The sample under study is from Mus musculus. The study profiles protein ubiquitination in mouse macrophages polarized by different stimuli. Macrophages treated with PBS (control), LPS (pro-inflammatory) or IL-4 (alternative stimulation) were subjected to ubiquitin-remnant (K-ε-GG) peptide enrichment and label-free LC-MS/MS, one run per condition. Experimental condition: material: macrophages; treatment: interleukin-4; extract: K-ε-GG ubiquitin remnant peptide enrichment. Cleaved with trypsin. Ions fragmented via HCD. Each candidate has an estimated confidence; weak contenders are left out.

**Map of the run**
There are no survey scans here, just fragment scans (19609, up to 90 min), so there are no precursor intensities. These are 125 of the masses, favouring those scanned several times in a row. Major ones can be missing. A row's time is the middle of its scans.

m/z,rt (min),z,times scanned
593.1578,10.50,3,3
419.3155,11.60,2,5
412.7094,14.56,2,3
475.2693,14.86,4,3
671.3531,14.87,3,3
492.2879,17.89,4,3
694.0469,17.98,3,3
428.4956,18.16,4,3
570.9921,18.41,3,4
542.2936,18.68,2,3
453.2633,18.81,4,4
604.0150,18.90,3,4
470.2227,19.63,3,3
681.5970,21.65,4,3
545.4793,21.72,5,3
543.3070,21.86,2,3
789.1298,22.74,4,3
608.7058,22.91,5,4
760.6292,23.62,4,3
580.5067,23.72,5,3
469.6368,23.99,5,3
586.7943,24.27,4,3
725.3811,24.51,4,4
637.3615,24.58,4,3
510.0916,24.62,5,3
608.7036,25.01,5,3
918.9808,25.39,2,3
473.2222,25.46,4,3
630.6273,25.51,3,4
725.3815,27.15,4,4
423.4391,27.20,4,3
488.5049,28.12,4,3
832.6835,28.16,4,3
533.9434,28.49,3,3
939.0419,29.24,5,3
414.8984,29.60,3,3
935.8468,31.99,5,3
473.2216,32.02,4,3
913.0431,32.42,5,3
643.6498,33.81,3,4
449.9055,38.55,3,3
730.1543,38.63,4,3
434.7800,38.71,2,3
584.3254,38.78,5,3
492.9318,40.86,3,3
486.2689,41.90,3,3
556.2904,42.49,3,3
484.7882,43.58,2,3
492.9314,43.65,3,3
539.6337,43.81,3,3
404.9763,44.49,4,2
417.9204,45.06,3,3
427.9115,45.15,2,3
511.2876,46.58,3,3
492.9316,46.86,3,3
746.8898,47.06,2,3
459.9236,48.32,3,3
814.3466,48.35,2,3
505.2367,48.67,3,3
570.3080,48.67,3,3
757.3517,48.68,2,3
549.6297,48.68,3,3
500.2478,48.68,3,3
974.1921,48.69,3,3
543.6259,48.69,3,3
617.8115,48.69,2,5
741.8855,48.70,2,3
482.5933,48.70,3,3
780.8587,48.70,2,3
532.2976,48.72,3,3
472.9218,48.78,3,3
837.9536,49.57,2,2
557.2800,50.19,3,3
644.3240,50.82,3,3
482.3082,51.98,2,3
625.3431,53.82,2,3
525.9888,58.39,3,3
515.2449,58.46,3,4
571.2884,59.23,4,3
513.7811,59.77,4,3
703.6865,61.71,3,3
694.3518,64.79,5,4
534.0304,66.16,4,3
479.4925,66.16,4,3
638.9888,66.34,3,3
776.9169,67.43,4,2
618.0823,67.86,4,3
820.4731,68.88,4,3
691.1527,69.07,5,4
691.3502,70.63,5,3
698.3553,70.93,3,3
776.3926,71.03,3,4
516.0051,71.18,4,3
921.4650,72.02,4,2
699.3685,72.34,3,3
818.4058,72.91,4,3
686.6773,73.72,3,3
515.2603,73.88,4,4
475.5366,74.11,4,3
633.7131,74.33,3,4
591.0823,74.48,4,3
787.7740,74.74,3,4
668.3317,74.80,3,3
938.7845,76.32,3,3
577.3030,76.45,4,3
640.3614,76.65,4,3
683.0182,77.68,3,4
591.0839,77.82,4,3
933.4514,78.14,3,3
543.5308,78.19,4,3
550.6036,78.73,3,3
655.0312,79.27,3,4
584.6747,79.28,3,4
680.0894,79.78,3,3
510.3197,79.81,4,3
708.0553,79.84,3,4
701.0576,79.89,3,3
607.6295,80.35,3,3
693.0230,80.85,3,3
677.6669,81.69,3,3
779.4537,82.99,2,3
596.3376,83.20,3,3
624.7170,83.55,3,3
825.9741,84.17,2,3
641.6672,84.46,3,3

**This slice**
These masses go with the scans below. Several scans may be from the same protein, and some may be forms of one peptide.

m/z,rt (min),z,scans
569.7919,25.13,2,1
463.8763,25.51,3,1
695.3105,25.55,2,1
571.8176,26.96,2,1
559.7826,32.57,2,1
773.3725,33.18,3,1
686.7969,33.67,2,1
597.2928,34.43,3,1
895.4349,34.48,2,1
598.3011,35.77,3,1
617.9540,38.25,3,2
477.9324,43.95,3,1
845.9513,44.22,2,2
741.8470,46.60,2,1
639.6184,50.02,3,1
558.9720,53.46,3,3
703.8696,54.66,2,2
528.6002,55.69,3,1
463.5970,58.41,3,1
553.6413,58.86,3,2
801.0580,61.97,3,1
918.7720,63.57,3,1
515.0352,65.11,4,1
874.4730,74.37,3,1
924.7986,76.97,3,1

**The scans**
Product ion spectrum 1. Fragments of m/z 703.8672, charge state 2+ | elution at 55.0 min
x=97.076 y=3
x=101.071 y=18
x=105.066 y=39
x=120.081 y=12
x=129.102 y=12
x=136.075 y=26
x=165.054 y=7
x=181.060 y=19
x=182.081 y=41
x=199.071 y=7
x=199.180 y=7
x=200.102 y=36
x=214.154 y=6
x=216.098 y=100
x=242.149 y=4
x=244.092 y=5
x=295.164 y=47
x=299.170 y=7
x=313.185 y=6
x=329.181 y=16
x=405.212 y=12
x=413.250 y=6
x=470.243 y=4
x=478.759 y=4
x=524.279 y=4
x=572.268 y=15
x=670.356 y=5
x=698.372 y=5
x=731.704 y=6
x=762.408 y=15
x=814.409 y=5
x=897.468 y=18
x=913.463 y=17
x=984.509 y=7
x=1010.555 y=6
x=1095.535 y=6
Peaks accounted for:
y1 +Y	182.081
y2 +L	295.164
b2 +SQ	216.098
b3 +L	329.181
b5 +NE	572.268
b6 +K(gg)	814.409
b8 +VA	984.509
y3-18	405.212
b2-17	199.071
b9-17	1095.535
int(AQ)	200.102
int(QL-28)	214.154
int(QL)	242.149
int(NE)	244.092
int(VAQ)	299.170
int(AQL)	313.185
int(K(gg)VA)	413.250
Imm-Q	101.071
Imm-Y	136.075
Rank 1: SQLNEK(gg)VAQLY, 0.99
Protein: Lanosterol 14-alpha demethylase (Cyp51a1, Q8K0C4)

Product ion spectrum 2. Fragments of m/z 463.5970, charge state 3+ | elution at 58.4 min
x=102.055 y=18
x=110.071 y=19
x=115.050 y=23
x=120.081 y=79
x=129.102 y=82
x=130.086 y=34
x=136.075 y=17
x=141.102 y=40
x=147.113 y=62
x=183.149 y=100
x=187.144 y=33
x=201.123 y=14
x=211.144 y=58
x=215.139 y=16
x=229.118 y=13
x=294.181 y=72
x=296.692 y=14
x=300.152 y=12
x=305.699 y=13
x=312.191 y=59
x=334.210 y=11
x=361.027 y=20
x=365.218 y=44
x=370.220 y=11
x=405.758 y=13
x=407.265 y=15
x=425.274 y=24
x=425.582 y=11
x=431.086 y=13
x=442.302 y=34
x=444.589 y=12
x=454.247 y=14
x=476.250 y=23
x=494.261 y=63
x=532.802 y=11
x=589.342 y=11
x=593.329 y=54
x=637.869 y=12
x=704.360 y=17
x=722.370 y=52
Peaks accounted for:
y1 +K	147.113
y2 +F	294.181
y3 +A	365.218
y4 +E	494.261
y5 +V	593.329
y6 +E	722.370
b2 +PL	211.144
b3 +T	312.191
b4 +L	425.274
b5^2 +K(gg)	334.210
y1-18	129.102
y1-17	130.086
y4-18	476.250
y6-18	704.360
b4-18	407.265
a2	183.149
int(LT-28)	187.144
int(EV-28)	201.123
int(LT)	215.139
int(EV)	229.118
Imm-E	102.055
Imm-F	120.081
Rank 1: PLTLK(gg)EVEAFK, 0.99
Protein: Opioid growth factor receptor (Ogfr, Q99PG2)

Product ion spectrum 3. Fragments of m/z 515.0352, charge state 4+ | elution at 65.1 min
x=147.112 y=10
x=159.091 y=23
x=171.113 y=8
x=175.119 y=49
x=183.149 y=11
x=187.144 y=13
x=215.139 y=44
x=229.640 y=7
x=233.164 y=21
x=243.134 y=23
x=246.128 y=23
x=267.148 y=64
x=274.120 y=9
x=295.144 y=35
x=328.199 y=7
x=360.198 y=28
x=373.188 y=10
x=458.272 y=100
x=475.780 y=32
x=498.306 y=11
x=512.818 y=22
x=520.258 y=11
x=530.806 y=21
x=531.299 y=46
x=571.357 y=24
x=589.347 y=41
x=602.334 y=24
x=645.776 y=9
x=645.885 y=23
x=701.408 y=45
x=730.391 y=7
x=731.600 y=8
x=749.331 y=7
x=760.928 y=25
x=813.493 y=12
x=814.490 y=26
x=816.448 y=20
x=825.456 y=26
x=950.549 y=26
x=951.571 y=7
Peaks accounted for:
y1 +R	175.119
y4 +PSV	458.272
y4^2	229.640
y5 +L	571.357
y6 +K(gg)	813.493
y7 +H	950.549
y7^2	475.780
y9^2 +VQ	589.347
y10^2 +L	645.885
y12^2 +ET	760.928
y13^2 +E	825.456
b2 +FF	295.144
y8-18^2	530.806
y8-17^2	531.299
y13-18^2	816.448
a2	267.148
int(TL-28)	187.144
int(TL)	215.139
int(LE)	243.134
Rank 1: FFLEETLVQHK(gg)LPSVR, 0.99
Protein: Opioid growth factor receptor (Ogfr, Q99PG2)

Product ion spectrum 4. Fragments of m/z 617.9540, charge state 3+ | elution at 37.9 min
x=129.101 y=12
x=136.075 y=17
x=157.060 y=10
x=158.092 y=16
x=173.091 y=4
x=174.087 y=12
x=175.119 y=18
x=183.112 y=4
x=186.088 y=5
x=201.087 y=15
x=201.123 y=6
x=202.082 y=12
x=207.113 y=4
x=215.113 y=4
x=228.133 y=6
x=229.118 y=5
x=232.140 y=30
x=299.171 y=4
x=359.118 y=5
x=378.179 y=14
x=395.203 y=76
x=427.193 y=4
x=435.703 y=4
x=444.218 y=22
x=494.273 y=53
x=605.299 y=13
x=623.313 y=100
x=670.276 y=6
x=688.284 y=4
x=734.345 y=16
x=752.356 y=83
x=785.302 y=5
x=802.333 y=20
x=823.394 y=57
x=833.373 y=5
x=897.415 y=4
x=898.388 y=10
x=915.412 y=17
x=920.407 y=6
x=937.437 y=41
Peaks accounted for:
y1 +R	175.119
y2 +G	232.140
y3 +Y	395.203
y4 +V	494.273
y5 +E	623.313
y6 +E	752.356
y7 +A	823.394
y8 +N	937.437
b2 +NS	202.082
b3 +K(gg)	444.218
b6 +NED	802.333
b7 +L	915.412
y1-17	158.092
y2-17	215.113
y3-17	378.179
y5-18	605.299
y6-18	734.345
y8-17	920.407
b3-17	427.193
b5-17	670.276
b6-17	785.302
b7-17	898.388
a2	174.087
int(AE-28)	173.091
int(NA)	186.088
int(AE)	201.087
int(DL-28)	201.123
int(LN)	228.133
int(DL)	229.118
int(LNA)	299.171
int(NED)	359.118
Imm-Y	136.075
Rank 1: NSK(gg)NEDLNAEEVYGR, 0.99
Protein: Lanosterol 14-alpha demethylase (Cyp51a1, Q8K0C4)

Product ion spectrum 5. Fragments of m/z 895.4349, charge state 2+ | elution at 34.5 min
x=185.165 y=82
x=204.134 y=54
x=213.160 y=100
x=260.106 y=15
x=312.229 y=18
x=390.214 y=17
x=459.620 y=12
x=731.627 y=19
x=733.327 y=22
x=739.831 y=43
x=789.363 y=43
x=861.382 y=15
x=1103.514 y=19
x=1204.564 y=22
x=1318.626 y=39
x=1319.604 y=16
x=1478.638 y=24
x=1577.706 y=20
Peaks accounted for:
y2 +GK	204.134
y3 +W	390.214
y6 +DNN	733.327
y7 +Q	861.382
y8 +K(gg)	1103.514
y9 +T	1204.564
y10 +N	1318.626
y11 +C(cam)	1478.638
y11^2	739.831
y12 +V	1577.706
y12^2	789.363
b2 +VI	213.160
b3 +V	312.229
a2	185.165
int(VC(cam))	260.106
Rank 1: VIVC(cam)NTK(gg)QDNNWGK, 0.99
Protein: Galectin-3 (Lgals3, P16110)

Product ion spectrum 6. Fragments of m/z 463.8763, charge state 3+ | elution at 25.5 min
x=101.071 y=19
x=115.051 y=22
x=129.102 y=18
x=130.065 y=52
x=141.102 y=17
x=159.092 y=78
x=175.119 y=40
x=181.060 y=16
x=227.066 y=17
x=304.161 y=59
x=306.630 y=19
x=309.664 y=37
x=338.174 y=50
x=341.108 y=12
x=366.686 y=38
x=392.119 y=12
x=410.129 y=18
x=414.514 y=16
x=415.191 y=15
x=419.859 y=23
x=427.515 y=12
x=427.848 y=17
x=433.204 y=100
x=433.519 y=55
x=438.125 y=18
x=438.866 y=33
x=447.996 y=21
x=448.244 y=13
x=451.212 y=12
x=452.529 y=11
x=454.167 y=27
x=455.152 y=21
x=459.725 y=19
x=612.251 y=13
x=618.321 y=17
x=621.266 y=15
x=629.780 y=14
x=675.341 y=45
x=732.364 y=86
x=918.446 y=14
Peaks accounted for:
y1 +R	175.119
y2 +E	304.161
y3 +E	433.204
y4 +K(gg)	675.341
y4^2	338.174
y5 +G	732.364
y5^2	366.686
y6 +W	918.446
y6^2	459.725
y3-18	415.191
y6-17^2	451.212
b2-17	227.066
b3-17	341.108
b4-18	454.167
b4-17	455.152
a1	101.071
Imm-W	159.092
Rank 1: QDNNWGK(gg)EER, 0.99
Protein: Galectin-3 (Lgals3, P16110)

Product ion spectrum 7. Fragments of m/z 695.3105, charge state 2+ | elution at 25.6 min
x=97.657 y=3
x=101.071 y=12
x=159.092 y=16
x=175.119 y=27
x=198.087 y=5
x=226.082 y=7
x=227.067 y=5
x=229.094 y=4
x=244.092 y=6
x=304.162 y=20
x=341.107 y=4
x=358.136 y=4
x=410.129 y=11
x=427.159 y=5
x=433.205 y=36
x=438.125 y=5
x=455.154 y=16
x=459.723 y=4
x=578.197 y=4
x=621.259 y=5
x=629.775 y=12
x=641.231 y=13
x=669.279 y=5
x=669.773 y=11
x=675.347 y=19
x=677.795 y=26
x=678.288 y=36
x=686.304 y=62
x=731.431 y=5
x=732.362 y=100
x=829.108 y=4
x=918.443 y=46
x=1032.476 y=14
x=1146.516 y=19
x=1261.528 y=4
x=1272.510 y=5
The same neutral mass as scan 6, at another charge and at about the same time. The peaks in common include scan 6's y1, y2, y3, y4, y5, y6 and y6^2.
Peaks accounted for:
y1 +R	175.119
y2 +E	304.162
y3 +E	433.205
y4 +K(gg)	675.347
y5 +G	732.362
y6 +W	918.443
y6^2	459.723
y7 +N	1032.476
y8 +N	1146.516
b2 +QD	244.092
b3 +N	358.136
b2-18	226.082
b2-17	227.067
b3-17	341.107
b4-17	455.154
b5-17	641.231
a1	101.071
parent-18^2	686.304
int(NN)	229.094
Imm-W	159.092
Rank 1: QDNNWGK(gg)EER, 0.99
Protein: Galectin-3 (Lgals3, P16110)

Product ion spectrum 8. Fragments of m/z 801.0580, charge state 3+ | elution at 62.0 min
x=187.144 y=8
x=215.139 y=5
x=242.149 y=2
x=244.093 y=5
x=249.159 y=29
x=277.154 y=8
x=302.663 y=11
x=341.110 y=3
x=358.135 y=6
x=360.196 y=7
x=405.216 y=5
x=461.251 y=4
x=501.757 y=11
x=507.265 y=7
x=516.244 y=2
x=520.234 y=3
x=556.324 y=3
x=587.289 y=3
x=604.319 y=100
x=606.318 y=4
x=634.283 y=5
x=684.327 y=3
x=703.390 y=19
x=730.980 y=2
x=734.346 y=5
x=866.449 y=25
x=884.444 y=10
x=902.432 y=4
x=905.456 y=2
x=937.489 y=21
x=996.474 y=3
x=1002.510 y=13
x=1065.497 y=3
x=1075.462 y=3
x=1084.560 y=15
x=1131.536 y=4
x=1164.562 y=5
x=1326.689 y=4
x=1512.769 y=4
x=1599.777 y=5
Peaks accounted for:
y4	360.196
y5 +F	507.265
y6 +P	604.319
y6^2	302.663
y7 +V	703.390
y8 +Y	866.449
y9 +A	937.489
y10 +F	1084.560
y11 +K(gg)	1326.689
y13 +GE	1512.769
y14 +S	1599.777
y16^2 +PA	884.444
b2 +YL	277.154
b3 +Q	405.216
b4 +D	520.234
b5 +N	634.283
b10	1075.462
y6-17	587.289
a2	249.159
int(LQ)	242.149
int(QD)	244.093
int(QDN)	358.135
int(K(gg)FA)	461.251
int(SGEK(gg))	516.244
int(PASGEK(gg))	684.327
Rank 1: YLQDNPASGEK(gg)FAYVPFGAGR, 0.99
Protein: Lanosterol 14-alpha demethylase (Cyp51a1, Q8K0C4)

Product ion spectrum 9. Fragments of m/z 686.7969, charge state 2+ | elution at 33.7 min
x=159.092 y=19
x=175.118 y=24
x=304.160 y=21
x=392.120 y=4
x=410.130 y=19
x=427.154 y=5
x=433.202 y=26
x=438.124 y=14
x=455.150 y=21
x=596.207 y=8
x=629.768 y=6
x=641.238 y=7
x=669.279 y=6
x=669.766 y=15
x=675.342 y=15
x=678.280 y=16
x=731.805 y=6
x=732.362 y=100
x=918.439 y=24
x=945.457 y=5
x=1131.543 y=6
Compared with scan 7, the neutral mass is about 17.03 Da lighter. Shared peaks include that scan's y1, y2, y3, y4, y5 and y6.
Peaks accounted for:
y1 +R	175.118
y2 +E	304.160
y3 +E	433.202
y4 +K(gg)	675.342
y5 +G	732.362
y6 +W	918.439
b4	455.150
b4-17	438.124
a4	427.154
parent-17^2	678.280
Imm-W	159.092
Rank 1: (pyro)-QDNNWGK(gg)EER, 0.99
Protein: Galectin-3 (Lgals3, P16110)

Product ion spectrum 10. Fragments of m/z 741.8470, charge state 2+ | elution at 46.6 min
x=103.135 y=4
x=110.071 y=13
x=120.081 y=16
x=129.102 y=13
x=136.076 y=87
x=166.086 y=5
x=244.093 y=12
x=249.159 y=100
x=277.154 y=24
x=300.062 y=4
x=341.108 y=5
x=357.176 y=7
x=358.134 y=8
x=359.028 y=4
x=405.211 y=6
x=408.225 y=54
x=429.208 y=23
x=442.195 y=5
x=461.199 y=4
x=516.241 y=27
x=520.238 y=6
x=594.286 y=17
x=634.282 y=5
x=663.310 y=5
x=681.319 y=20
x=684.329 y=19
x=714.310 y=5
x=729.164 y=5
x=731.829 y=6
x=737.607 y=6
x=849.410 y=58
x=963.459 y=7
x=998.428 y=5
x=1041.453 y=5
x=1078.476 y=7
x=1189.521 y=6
Compared with scan 8, the neutral mass is about 918.47 Da lighter. Recurring here: scan 8's b2, b3, b4 and b5. Shifted by that mass: that scan's y10 to 166.086 (y1 here), y11 to 408.225 (y2 here), y13 to 594.286 (y4 here), y14 to 681.319 (y5 here).
Peaks accounted for:
y1 +F	166.086
y2 +K(gg)	408.225
y4 +GE	594.286
y5 +S	681.319
y7 +PA	849.410
y8 +N	963.459
y9 +D	1078.476
b2 +YL	277.154
b3 +Q	405.211
b4 +D	520.238
b5 +N	634.282
y5-18	663.310
y10-17	1189.521
b6-17	714.310
a2	249.159
int(QD)	244.093
int(LQD)	357.176
int(QDN)	358.134
int(GEK(gg))	429.208
int(PASGE)	442.195
int(SGEK(gg))	516.241
int(PASGEK(gg))	684.329
Imm-F	120.081
Imm-Y	136.076
Rank 1: YLQDNPASGEK(gg)F, 0.99
Protein: Lanosterol 14-alpha demethylase (Cyp51a1, Q8K0C4)

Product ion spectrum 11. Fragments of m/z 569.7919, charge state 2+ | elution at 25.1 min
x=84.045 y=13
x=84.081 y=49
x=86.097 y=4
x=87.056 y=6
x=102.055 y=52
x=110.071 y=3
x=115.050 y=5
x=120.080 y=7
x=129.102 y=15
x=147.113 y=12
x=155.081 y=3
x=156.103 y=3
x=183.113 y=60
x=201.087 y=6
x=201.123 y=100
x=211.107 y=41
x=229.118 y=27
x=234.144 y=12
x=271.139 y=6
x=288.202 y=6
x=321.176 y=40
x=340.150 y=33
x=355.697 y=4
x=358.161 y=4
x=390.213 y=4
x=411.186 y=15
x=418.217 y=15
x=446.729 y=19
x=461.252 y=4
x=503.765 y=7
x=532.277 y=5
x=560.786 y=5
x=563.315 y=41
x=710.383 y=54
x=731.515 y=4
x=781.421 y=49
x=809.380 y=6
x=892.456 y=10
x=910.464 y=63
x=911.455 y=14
Peaks accounted for:
y1 +K	147.113
y2 +S	234.144
y3 +S	321.176
y4 +K(gg)	563.315
y5 +F	710.383
y5^2	355.697
y6 +A	781.421
y7 +E	910.464
b2 +EV	229.118
b3 +E	358.161
y1-18	129.102
y7-18	892.456
y7-18^2	446.729
b2-18	211.107
b3-18	340.150
b4-18	411.186
a1	102.055
a2	201.123
parent-18^2	560.786
int(EA)	201.087
int(FK(gg))	390.213
int(AFK(gg))	461.252
Imm-E-18	84.045
Imm-K-17	84.081
Imm-F	120.080
Rank 1: EVEAFK(gg)SSK, 0.99
Protein: Opioid growth factor receptor (Ogfr, Q99PG2)

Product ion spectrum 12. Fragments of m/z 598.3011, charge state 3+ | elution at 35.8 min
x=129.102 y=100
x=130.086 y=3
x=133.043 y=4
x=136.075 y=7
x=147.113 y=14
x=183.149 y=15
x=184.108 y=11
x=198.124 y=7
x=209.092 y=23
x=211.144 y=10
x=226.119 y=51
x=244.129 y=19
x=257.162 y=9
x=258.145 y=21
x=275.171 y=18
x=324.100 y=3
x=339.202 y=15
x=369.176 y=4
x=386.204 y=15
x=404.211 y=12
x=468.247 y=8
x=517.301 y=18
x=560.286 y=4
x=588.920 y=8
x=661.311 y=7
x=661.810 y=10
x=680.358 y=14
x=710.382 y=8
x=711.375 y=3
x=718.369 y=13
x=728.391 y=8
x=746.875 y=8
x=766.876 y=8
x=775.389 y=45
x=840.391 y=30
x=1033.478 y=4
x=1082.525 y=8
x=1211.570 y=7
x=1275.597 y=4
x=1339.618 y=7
Peaks accounted for:
y1 +K	147.113
y2 +Q	275.171
y3 +E	404.211
y4 +L	517.301
y5 +Y	680.358
y6 +C(cam)	840.391
y7 +K(gg)	1082.525
y8 +E	1211.570
y9 +Q	1339.618
y11^2 +PL	775.389
b2 +DK	244.129
b6	711.375
y1-18	129.102
y1-17	130.086
y2-18	257.162
y2-17	258.145
y3-18	386.204
y9-18^2	661.311
y9-17^2	661.810
y11-17^2	766.876
b2-18	226.119
b7-18^2	468.247
int(PL-28)	183.149
int(PL)	211.144
int(C(cam)Y)	324.100
int(PLQ)	339.202
int(PLQEK(gg))	710.382
Imm-C(cam)	133.043
Imm-Y	136.075
Rank 1: DKPLQEK(gg)C(cam)YLEQK, 0.99
Protein: Lanosterol 14-alpha demethylase (Cyp51a1, Q8K0C4)

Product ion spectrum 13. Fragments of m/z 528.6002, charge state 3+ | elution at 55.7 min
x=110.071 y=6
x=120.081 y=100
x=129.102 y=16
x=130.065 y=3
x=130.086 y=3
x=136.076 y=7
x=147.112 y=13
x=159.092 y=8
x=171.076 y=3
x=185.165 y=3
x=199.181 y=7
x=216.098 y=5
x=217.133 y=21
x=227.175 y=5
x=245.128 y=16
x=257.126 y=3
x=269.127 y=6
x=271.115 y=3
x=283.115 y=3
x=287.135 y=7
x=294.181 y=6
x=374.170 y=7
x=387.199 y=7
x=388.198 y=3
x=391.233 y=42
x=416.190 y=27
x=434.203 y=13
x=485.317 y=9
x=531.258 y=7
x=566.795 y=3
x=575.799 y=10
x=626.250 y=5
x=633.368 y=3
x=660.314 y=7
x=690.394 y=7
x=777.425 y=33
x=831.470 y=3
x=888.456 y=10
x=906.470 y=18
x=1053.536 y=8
Peaks accounted for:
y1 +K	147.112
y2 +F	294.181
y3 +P	391.233
y4 +K(gg)	633.368
y5 +G	690.394
y6 +S	777.425
y7 +E	906.470
y8 +F	1053.536
y9^2 +P	575.799
b2 +QS	216.098
b3 +A	287.135
b4 +F	434.203
b5 +P	531.258
y1-18	129.102
y1-17	130.086
y7-18	888.456
y9-18^2	566.795
b3-18	269.127
b4-18	416.190
b6-18	660.314
int(FP-28)	217.133
int(FP)	245.128
int(PFE)	374.170
int(SGK(gg))	387.199
Imm-F	120.081
Rank 1: QSAFPFESGK(gg)PFK, 0.99
Protein: Galectin-3 (Lgals3, P16110)

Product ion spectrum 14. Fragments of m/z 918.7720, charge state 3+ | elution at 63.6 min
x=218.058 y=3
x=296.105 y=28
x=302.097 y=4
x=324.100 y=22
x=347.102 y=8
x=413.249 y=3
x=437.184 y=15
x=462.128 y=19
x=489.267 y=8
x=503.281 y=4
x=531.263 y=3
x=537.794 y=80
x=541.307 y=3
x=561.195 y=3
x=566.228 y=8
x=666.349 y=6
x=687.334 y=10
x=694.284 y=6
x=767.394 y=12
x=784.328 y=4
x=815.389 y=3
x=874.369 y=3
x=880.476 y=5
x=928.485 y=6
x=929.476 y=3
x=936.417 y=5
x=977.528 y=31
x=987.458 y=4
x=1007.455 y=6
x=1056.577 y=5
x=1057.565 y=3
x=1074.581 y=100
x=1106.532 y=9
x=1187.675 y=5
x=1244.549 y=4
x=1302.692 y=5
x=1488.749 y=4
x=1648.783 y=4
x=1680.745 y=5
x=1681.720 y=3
Peaks accounted for:
y4	503.281
y5 +Y	666.349
y6 +T	767.394
y7 +L	880.476
y8 +P	977.528
y8^2	489.267
y9 +P	1074.581
y9^2	537.794
y10 +L	1187.675
y11 +D	1302.692
y13 +GE	1488.749
y14 +C(cam)	1648.783
b2 +C(cam)Y	324.100
b3 +L	437.184
b4 +E	566.228
b5 +Q	694.284
b6 +K(gg)	936.417
b7 +A	1007.455
b8 +V	1106.532
b12^2	784.328
b13 +L	1680.745
y9-18	1056.577
a2	296.105
int(C(cam)G)	218.058
int(GED)	302.097
int(C(cam)GE)	347.102
int(K(gg)AV)	413.249
int(C(cam)GED)	462.128
int(QK(gg)AV)	541.307
int(PPLTYD)	687.334
Rank 1: C(cam)YLEQK(gg)AVC(cam)GEDLPPLTYDQLK, 0.99
Protein: Lanosterol 14-alpha demethylase (Cyp51a1, Q8K0C4)

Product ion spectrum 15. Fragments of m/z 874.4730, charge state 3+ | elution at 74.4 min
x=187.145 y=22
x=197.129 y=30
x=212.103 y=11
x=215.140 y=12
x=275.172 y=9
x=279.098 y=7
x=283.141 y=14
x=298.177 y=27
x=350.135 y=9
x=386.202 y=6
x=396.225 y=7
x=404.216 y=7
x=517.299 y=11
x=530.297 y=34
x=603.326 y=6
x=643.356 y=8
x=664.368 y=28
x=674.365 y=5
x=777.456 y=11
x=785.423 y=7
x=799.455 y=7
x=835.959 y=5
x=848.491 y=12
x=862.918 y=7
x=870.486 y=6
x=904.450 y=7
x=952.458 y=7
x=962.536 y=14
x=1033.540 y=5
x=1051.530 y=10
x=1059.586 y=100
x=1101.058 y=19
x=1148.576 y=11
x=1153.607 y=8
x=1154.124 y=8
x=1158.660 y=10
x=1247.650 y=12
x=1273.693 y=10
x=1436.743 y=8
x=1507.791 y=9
Peaks accounted for:
y2 +QK	275.172
y3 +E	404.216
y4 +L	517.299
y5 +F	664.368
y6 +I	777.456
y7 +A	848.491
y8 +N	962.536
y9 +P	1059.586
y9^2	530.297
y10 +V	1158.660
y11 +D	1273.693
y12 +Y	1436.743
y13 +A	1507.791
y20^2	1153.607
b2 +LT	215.140
y3-18	386.202
b2-18	197.129
b3-18	298.177
a2	187.145
int(PN)	212.103
int(YD)	279.098
int(PNA)	283.141
int(AYD)	350.135
int(PNAI)	396.225
int(PVFGK(gg))	643.356
Rank 1: LTTPVFGK(gg)GVAYDVPNAIFLEQK, 0.99
Protein: Lanosterol 14-alpha demethylase (Cyp51a1, Q8K0C4)

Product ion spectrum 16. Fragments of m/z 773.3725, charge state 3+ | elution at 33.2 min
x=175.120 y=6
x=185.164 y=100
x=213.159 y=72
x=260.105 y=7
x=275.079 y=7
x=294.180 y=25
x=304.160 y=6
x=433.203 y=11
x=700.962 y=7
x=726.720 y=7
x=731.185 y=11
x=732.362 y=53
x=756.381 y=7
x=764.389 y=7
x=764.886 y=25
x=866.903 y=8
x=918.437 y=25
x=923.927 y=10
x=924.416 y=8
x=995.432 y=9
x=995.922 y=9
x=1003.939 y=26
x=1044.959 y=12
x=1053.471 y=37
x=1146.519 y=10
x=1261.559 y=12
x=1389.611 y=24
Peaks accounted for:
y1 +R	175.120
y2 +E	304.160
y3 +E	433.203
y5 +GK(gg)	732.362
y6 +W	918.437
y8 +NN	1146.519
y9 +D	1261.559
y10 +Q	1389.611
y12^2 +TK(gg)	866.903
y13^2 +N	923.927
y14^2 +C(cam)	1003.939
y15^2 +V	1053.471
b2 +VI	213.159
y14-17^2	995.432
y15-17^2	1044.959
a2	185.164
int(VC(cam))	260.105
int(C(cam)N)	275.079
Rank 1: VIVC(cam)NTK(gg)QDNNWGK(gg)EER, 0.30
Protein: Galectin-3 (Lgals3, P16110), if the peptide is right

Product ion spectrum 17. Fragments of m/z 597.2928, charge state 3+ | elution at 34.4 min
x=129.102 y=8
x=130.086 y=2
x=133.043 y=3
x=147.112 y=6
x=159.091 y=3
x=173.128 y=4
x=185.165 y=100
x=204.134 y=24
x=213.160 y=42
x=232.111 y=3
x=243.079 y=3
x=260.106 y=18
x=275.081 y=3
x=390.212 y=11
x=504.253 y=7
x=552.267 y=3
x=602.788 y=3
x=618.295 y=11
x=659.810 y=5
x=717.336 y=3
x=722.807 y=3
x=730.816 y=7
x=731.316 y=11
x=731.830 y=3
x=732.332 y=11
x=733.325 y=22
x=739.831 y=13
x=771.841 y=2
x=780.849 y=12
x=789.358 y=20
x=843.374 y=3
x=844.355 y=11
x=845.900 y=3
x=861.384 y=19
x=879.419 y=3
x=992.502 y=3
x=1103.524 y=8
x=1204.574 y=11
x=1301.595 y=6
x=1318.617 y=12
Same neutral mass as scan 5, at another charge and at about the same time. Shared peaks include scan 5's y3, y6, y7, y8, y9, y10, y11^2 and y12^2.
Peaks accounted for:
y1 +K	147.112
y2 +G	204.134
y3 +W	390.212
y4 +N	504.253
y5 +N	618.295
y6 +D	733.325
y7 +Q	861.384
y8 +K(gg)	1103.524
y8^2	552.267
y9 +T	1204.574
y9^2	602.788
y10 +N	1318.617
y10^2	659.810
y11^2 +C(cam)	739.831
y12^2 +V	789.358
y13^2 +I	845.900
b2 +VI	213.160
y1-18	129.102
y1-17	130.086
y7-18	843.374
y7-17	844.355
y10-17	1301.595
y11-18^2	730.816
y11-17^2	731.316
y12-17^2	780.849
a2	185.165
int(VC(cam)-28)	232.111
int(VC(cam))	260.106
int(C(cam)N)	275.081
Imm-C(cam)	133.043
Imm-W	159.091
Rank 1: VIVC(cam)NTK(gg)QDNNWGK, 0.99
Protein: Galectin-3 (Lgals3, P16110)

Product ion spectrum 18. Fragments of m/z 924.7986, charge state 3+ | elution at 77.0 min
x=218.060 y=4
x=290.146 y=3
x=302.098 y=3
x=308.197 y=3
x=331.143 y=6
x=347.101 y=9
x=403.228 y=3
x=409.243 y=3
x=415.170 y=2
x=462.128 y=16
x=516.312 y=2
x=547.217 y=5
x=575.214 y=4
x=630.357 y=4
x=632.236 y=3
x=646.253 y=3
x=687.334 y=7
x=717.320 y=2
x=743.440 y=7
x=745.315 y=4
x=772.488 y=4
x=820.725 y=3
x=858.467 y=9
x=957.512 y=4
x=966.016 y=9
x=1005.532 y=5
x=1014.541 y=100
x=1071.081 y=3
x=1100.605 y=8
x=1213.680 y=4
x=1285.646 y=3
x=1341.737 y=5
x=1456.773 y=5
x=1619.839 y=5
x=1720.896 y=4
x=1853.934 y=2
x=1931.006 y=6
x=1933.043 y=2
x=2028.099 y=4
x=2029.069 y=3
Peaks accounted for:
y2 +DR	290.146
y3 +L	403.228
y4 +L	516.312
y5 +N	630.357
y6 +L	743.440
y7 +D	858.467
y8 +K(gg)	1100.605
y9 +L	1213.680
y10 +Q	1341.737
y11 +D	1456.773
y12 +Y	1619.839
y13 +T	1720.896
y15 +PL	1931.006
y15^2	966.016
y16^2 +P	1014.541
y17^2 +L	1071.081
b3 +AVC(cam)	331.143
b6 +GED	632.236
b7 +L	745.315
y16-18^2	1005.532
a7	717.320
int(C(cam)G)	218.060
int(GED)	302.098
int(LPP)	308.197
int(C(cam)GE)	347.101
int(PPLT)	409.243
int(C(cam)GED)	462.128
int(PPLTYD)	687.334
Rank 1: AVC(cam)GEDLPPLTYDQLK(gg)DLNLLDR, 0.99
Protein: Lanosterol 14-alpha demethylase (Cyp51a1, Q8K0C4)

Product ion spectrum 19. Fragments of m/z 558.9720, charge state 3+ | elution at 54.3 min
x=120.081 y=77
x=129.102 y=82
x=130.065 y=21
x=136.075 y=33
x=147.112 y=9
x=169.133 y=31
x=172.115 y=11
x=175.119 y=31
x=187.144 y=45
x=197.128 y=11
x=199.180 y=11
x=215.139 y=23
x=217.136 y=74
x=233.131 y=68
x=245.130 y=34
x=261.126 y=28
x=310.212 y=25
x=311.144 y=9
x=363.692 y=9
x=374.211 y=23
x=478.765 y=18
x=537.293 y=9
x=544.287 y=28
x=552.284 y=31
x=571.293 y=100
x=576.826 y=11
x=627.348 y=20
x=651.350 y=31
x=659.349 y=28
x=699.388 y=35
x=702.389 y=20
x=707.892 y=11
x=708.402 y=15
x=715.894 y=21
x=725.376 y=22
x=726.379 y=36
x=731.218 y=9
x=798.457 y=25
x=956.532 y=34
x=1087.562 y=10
Peaks accounted for:
y1 +R	175.119
y5	571.293
y6 +K	699.388
y7 +V	798.457
y9 +GT	956.532
y9^2	478.765
y10 +M	1087.562
y10^2	544.287
y12^2 +TI	651.350
y13^2 +I	707.892
b2 +M(ox)L	261.126
b3 +I	374.211
b2-64	197.128
b3-64	310.212
a2	233.131
Rank 1: M(ox)LITIMGTVKPNANR, 0.95
Protein: Galectin-3 (Lgals3, P16110)

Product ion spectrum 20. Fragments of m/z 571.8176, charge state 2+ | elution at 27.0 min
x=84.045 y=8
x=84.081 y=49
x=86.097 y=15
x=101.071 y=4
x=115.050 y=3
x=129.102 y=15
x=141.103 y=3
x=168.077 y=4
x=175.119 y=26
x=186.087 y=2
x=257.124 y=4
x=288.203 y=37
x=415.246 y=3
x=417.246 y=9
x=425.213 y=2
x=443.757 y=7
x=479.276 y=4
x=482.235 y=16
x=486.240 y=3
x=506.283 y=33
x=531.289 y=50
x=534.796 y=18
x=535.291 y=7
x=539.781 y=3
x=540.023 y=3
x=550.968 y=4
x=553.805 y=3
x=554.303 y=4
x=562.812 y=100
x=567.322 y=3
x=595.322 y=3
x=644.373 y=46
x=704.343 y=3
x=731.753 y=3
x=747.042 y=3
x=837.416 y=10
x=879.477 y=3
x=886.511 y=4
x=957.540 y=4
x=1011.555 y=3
Peaks accounted for:
y1 +R	175.119
y2 +I	288.203
y3 +E	417.246
y4 +N	531.289
y5 +I	644.373
y6 +K(gg)	886.511
y6^2	443.757
y7 +A	957.540
y7^2	479.276
b2 +QG	186.087
b3 +A	257.124
b2-18	168.077
b4-17	482.235
b5-17	595.322
b7-18	837.416
a1	101.071
parent-18^2	562.812
Imm-E-18	84.045
Imm-L/I	86.097
Rank 1: QGAK(gg)INEIR, 0.99
Protein: Poly(rC)-binding protein 2 (Pcbp2, Q61990)

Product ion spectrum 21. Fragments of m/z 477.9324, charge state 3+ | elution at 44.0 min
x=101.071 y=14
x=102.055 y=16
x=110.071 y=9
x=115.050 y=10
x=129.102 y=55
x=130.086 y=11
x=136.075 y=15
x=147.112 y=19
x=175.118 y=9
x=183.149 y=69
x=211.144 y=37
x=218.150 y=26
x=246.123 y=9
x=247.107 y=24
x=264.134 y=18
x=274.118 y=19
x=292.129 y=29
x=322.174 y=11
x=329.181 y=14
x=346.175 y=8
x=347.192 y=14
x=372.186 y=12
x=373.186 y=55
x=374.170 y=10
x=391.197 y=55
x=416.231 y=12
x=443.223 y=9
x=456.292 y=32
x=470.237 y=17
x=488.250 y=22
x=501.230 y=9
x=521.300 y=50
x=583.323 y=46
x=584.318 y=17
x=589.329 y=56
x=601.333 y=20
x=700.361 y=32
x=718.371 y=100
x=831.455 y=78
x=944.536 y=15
Peaks accounted for:
y1 +K	147.112
y2 +A	218.150
y3 +E	347.192
y4 +K(gg)	589.329
y5 +E	718.371
y6 +I	831.455
y6^2	416.231
y7 +I	944.536
y8^2 +P	521.300
b2 +QY	292.129
b3 +V	391.197
b4 +P	488.250
b5 +I	601.333
y1-18	129.102
y1-17	130.086
y3-18	329.181
y5-18	700.361
b2-18	274.118
b3-18	373.186
b3-17	374.170
b4-18	470.237
b5-18	583.323
a1	101.071
a2	264.134
int(PI-28)	183.149
int(PI)	211.144
int(EK(gg))	372.186
int(K(gg)EA)	443.223
int(EK(gg)E)	501.230
Imm-E	102.055
Imm-Y	136.075
Rank 1: QYVPIIEK(gg)EAK, 0.99
Protein: Lanosterol 14-alpha demethylase (Cyp51a1, Q8K0C4)

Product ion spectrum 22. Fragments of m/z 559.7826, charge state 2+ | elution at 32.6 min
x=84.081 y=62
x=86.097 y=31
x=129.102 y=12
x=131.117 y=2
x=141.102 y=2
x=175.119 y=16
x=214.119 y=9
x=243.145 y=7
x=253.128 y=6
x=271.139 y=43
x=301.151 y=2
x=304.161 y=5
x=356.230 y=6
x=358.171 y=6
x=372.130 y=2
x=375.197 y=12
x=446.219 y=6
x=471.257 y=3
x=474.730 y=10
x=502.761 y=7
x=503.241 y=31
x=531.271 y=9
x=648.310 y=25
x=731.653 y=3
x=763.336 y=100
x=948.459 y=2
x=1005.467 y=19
Peaks accounted for:
y1 +R	175.119
y2 +E	304.161
y3 +A	375.197
y5 +SW	648.310
y6 +D	763.336
y7 +K(gg)	1005.467
y7^2	503.241
b2 +LK(gg)	356.230
b3 +D	471.257
y3-17	358.171
Imm-L/I	86.097
Rank 1: LK(gg)DSWAER, 0.99
Protein: Lanosterol 14-alpha demethylase (Cyp51a1, Q8K0C4)

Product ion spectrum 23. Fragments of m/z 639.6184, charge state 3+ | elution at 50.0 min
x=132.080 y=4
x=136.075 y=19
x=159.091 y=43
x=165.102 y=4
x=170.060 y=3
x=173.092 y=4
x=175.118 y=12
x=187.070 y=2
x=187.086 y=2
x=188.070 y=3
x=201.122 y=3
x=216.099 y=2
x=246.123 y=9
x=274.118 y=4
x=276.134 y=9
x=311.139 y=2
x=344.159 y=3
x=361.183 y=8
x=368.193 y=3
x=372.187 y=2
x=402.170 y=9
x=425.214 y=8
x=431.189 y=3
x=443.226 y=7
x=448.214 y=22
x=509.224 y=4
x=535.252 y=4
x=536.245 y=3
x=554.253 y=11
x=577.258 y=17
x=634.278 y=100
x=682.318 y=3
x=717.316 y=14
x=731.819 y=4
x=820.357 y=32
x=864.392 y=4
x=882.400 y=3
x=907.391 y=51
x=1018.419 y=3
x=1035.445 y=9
Peaks accounted for:
y1 +R	175.118
y3 +GE	361.183
y4 +S	448.214
y5 +E	577.258
y6 +G	634.278
y7 +W	820.357
y8 +S	907.391
y9 +Q	1035.445
b3 +EAK(gg)	443.226
b6 +EYF	882.400
y3-17	344.159
y4-17	431.189
y4-17^2	216.099
y7-17^2	402.170
y9-17	1018.419
y9-18^2	509.224
b3-18	425.214
b4-18	554.253
b5-18	717.316
b6-18	864.392
a2	173.092
int(GE)	187.070
int(SW-28)	246.123
int(SW)	274.118
int(FQ)	276.134
int(YF)	311.139
int(K(gg)E)	372.187
int(K(gg)EY)	535.252
int(K(gg)EYF)	682.318
Imm-Y	136.075
Imm-W	159.091
Rank 1: EAK(gg)EYFQSWGESGER, 0.99
Protein: Lanosterol 14-alpha demethylase (Cyp51a1, Q8K0C4)

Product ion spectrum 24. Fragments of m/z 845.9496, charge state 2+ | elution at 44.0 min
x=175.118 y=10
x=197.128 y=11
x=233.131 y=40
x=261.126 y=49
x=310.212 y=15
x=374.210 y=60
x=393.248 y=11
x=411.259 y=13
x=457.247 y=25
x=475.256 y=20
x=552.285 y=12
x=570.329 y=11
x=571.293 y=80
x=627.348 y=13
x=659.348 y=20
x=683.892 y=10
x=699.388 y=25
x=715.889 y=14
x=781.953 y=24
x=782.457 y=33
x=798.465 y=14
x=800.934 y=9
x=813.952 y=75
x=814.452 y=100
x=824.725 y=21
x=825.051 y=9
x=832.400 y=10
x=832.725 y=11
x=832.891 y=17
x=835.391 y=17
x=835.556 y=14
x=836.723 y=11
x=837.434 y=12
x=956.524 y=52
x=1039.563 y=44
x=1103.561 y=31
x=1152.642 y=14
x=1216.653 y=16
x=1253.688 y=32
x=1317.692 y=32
Compared with scan 19, the neutral mass is about 15.99 Da heavier. Recurring here: scan 19's b2, b3, y1, y5, y6, y7 and y9. Moved by the same mass, divided by the ion's charge: that scan's y10 to 1103.561, y10^2 to 552.285, y12^2 to 659.348, y13^2 to 715.889.
Peaks accounted for:
y1 +R	175.118
y5	571.293
y6 +K	699.388
y7 +V	798.465
y9 +GT	956.524
y10 +M(ox)	1103.561
y10^2	552.285
y11 +I	1216.653
y12 +T	1317.692
y12^2	659.348
y13^2 +I	715.889
b2 +M(ox)L	261.126
b3 +I	374.210
b4 +T	475.256
y10-64	1039.563
y11-64	1152.642
y12-64	1253.688
y12-64^2	627.348
y13-64^2	683.892
b2-64	197.128
b3-64	310.212
b4-64	411.259
b4-18	457.247
b5-18	570.329
a2	233.131
parent-64^2	813.952
parent-17^2	837.434
parent-64^2 iso1	814.452
Rank 1: M(ox)LITIM(ox)GTVKPNANR, 0.99
Protein: Galectin-3 (Lgals3, P16110)

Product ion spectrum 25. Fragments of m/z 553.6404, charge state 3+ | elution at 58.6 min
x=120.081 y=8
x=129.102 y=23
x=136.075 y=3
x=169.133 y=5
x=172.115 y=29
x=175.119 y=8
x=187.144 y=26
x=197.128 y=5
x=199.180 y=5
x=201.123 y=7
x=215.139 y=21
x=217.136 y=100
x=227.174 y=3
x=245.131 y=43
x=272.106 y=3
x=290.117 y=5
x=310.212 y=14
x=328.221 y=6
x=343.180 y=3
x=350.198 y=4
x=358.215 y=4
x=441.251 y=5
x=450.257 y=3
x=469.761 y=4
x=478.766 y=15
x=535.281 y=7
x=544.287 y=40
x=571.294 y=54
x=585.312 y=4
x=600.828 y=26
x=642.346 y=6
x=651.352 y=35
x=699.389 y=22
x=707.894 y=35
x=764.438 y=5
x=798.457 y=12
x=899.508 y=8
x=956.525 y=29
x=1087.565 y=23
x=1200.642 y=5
Compared with scan 19, this peptide measures about 15.99 Da lighter. Shared peaks include scan 19's y6, y7, y9, y9^2, y10, y10^2, y12^2 and y13^2. Moved by the same mass: scan 19's b2 to 245.131, b3 to 358.215.
Peaks accounted for:
y1 +R	175.119
y5	571.294
y6 +K	699.389
y6^2	350.198
y7 +V	798.457
y8 +T	899.508
y8^2	450.257
y9 +G	956.525
y9^2	478.766
y10 +M	1087.565
y10^2	544.287
y11 +I	1200.642
y11^2	600.828
y12^2 +T	651.352
y13^2 +I	707.894
y14^2 +L	764.438
b2 +ML	245.131
b3 +I	358.215
y9-18^2	469.761
y10-18^2	535.281
y12-18^2	642.346
b4-18	441.251
a2	217.136
int(IT-28)	187.144
int(IT-18)	197.128
int(LI-28)	199.180
int(TV)	201.123
int(IT)	215.139
int(LI)	227.174
int(MGT-18)	272.106
int(MGT)	290.117
int(LIT-18)	310.212
int(LIT)	328.221
Rank 1: MLITIMGTVKPNANR, 0.99
Protein: Galectin-3 (Lgals3, P16110)

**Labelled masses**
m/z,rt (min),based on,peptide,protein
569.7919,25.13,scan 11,EVEAFK(gg)SSK,Ogfr
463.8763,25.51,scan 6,QDNNWGK(gg)EER,Lgals3
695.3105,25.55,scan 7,QDNNWGK(gg)EER,Lgals3
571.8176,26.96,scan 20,QGAK(gg)INEIR,Pcbp2
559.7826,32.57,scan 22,LK(gg)DSWAER,Cyp51a1
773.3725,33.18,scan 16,VIVC(cam)NTK(gg)QDNNWGK(gg)EER (only a guess),"Lgals3, if the peptide is right"
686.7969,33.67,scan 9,(pyro)-QDNNWGK(gg)EER,Lgals3
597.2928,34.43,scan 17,VIVC(cam)NTK(gg)QDNNWGK,Lgals3
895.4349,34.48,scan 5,VIVC(cam)NTK(gg)QDNNWGK,Lgals3
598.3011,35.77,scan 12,DKPLQEK(gg)C(cam)YLEQK,Cyp51a1
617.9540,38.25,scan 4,NSK(gg)NEDLNAEEVYGR,Cyp51a1
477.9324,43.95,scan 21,QYVPIIEK(gg)EAK,Cyp51a1
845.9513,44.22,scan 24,M(ox)LITIM(ox)GTVKPNANR,Lgals3
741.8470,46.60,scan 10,YLQDNPASGEK(gg)F,Cyp51a1
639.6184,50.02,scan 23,EAK(gg)EYFQSWGESGER,Cyp51a1
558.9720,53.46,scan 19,M(ox)LITIMGTVKPNANR,Lgals3
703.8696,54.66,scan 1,SQLNEK(gg)VAQLY,Cyp51a1
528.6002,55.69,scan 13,QSAFPFESGK(gg)PFK,Lgals3
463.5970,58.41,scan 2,PLTLK(gg)EVEAFK,Ogfr
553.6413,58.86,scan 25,MLITIMGTVKPNANR,Lgals3
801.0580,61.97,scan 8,YLQDNPASGEK(gg)FAYVPFGAGR,Cyp51a1
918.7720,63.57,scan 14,C(cam)YLEQK(gg)AVC(cam)GEDLPPLTYDQLK,Cyp51a1
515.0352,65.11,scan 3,FFLEETLVQHK(gg)LPSVR,Ogfr
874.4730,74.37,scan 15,LTTPVFGK(gg)GVAYDVPNAIFLEQK,Cyp51a1
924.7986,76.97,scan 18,AVC(cam)GEDLPPLTYDQLK(gg)DLNLLDR,Cyp51a1

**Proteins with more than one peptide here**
- Scans 1, 4, 8, 10, 12, 14, 15, 18, 21, 22 and 23: 11 peptides of Lanosterol 14-alpha demethylase (Cyp51a1, Q8K0C4). These scans cover residues 119-156, 170-192, 217-227, 330-365, 411-418 and 426-446 of its 503 residues.
- Scans 2, 3 and 11: 3 peptides of Opioid growth factor receptor (Ogfr, Q99PG2). These scans cover residues 138-151 and 225-240 of its 633 residues.
- Scans 5, 6, 7, 9, 13, 17, 19, 24 and 25: 4 peptides of Galectin-3 (Lgals3, P16110). These scans cover residues 144-158 and 184-213 of its 264 residues. Scan 16 may belong here too.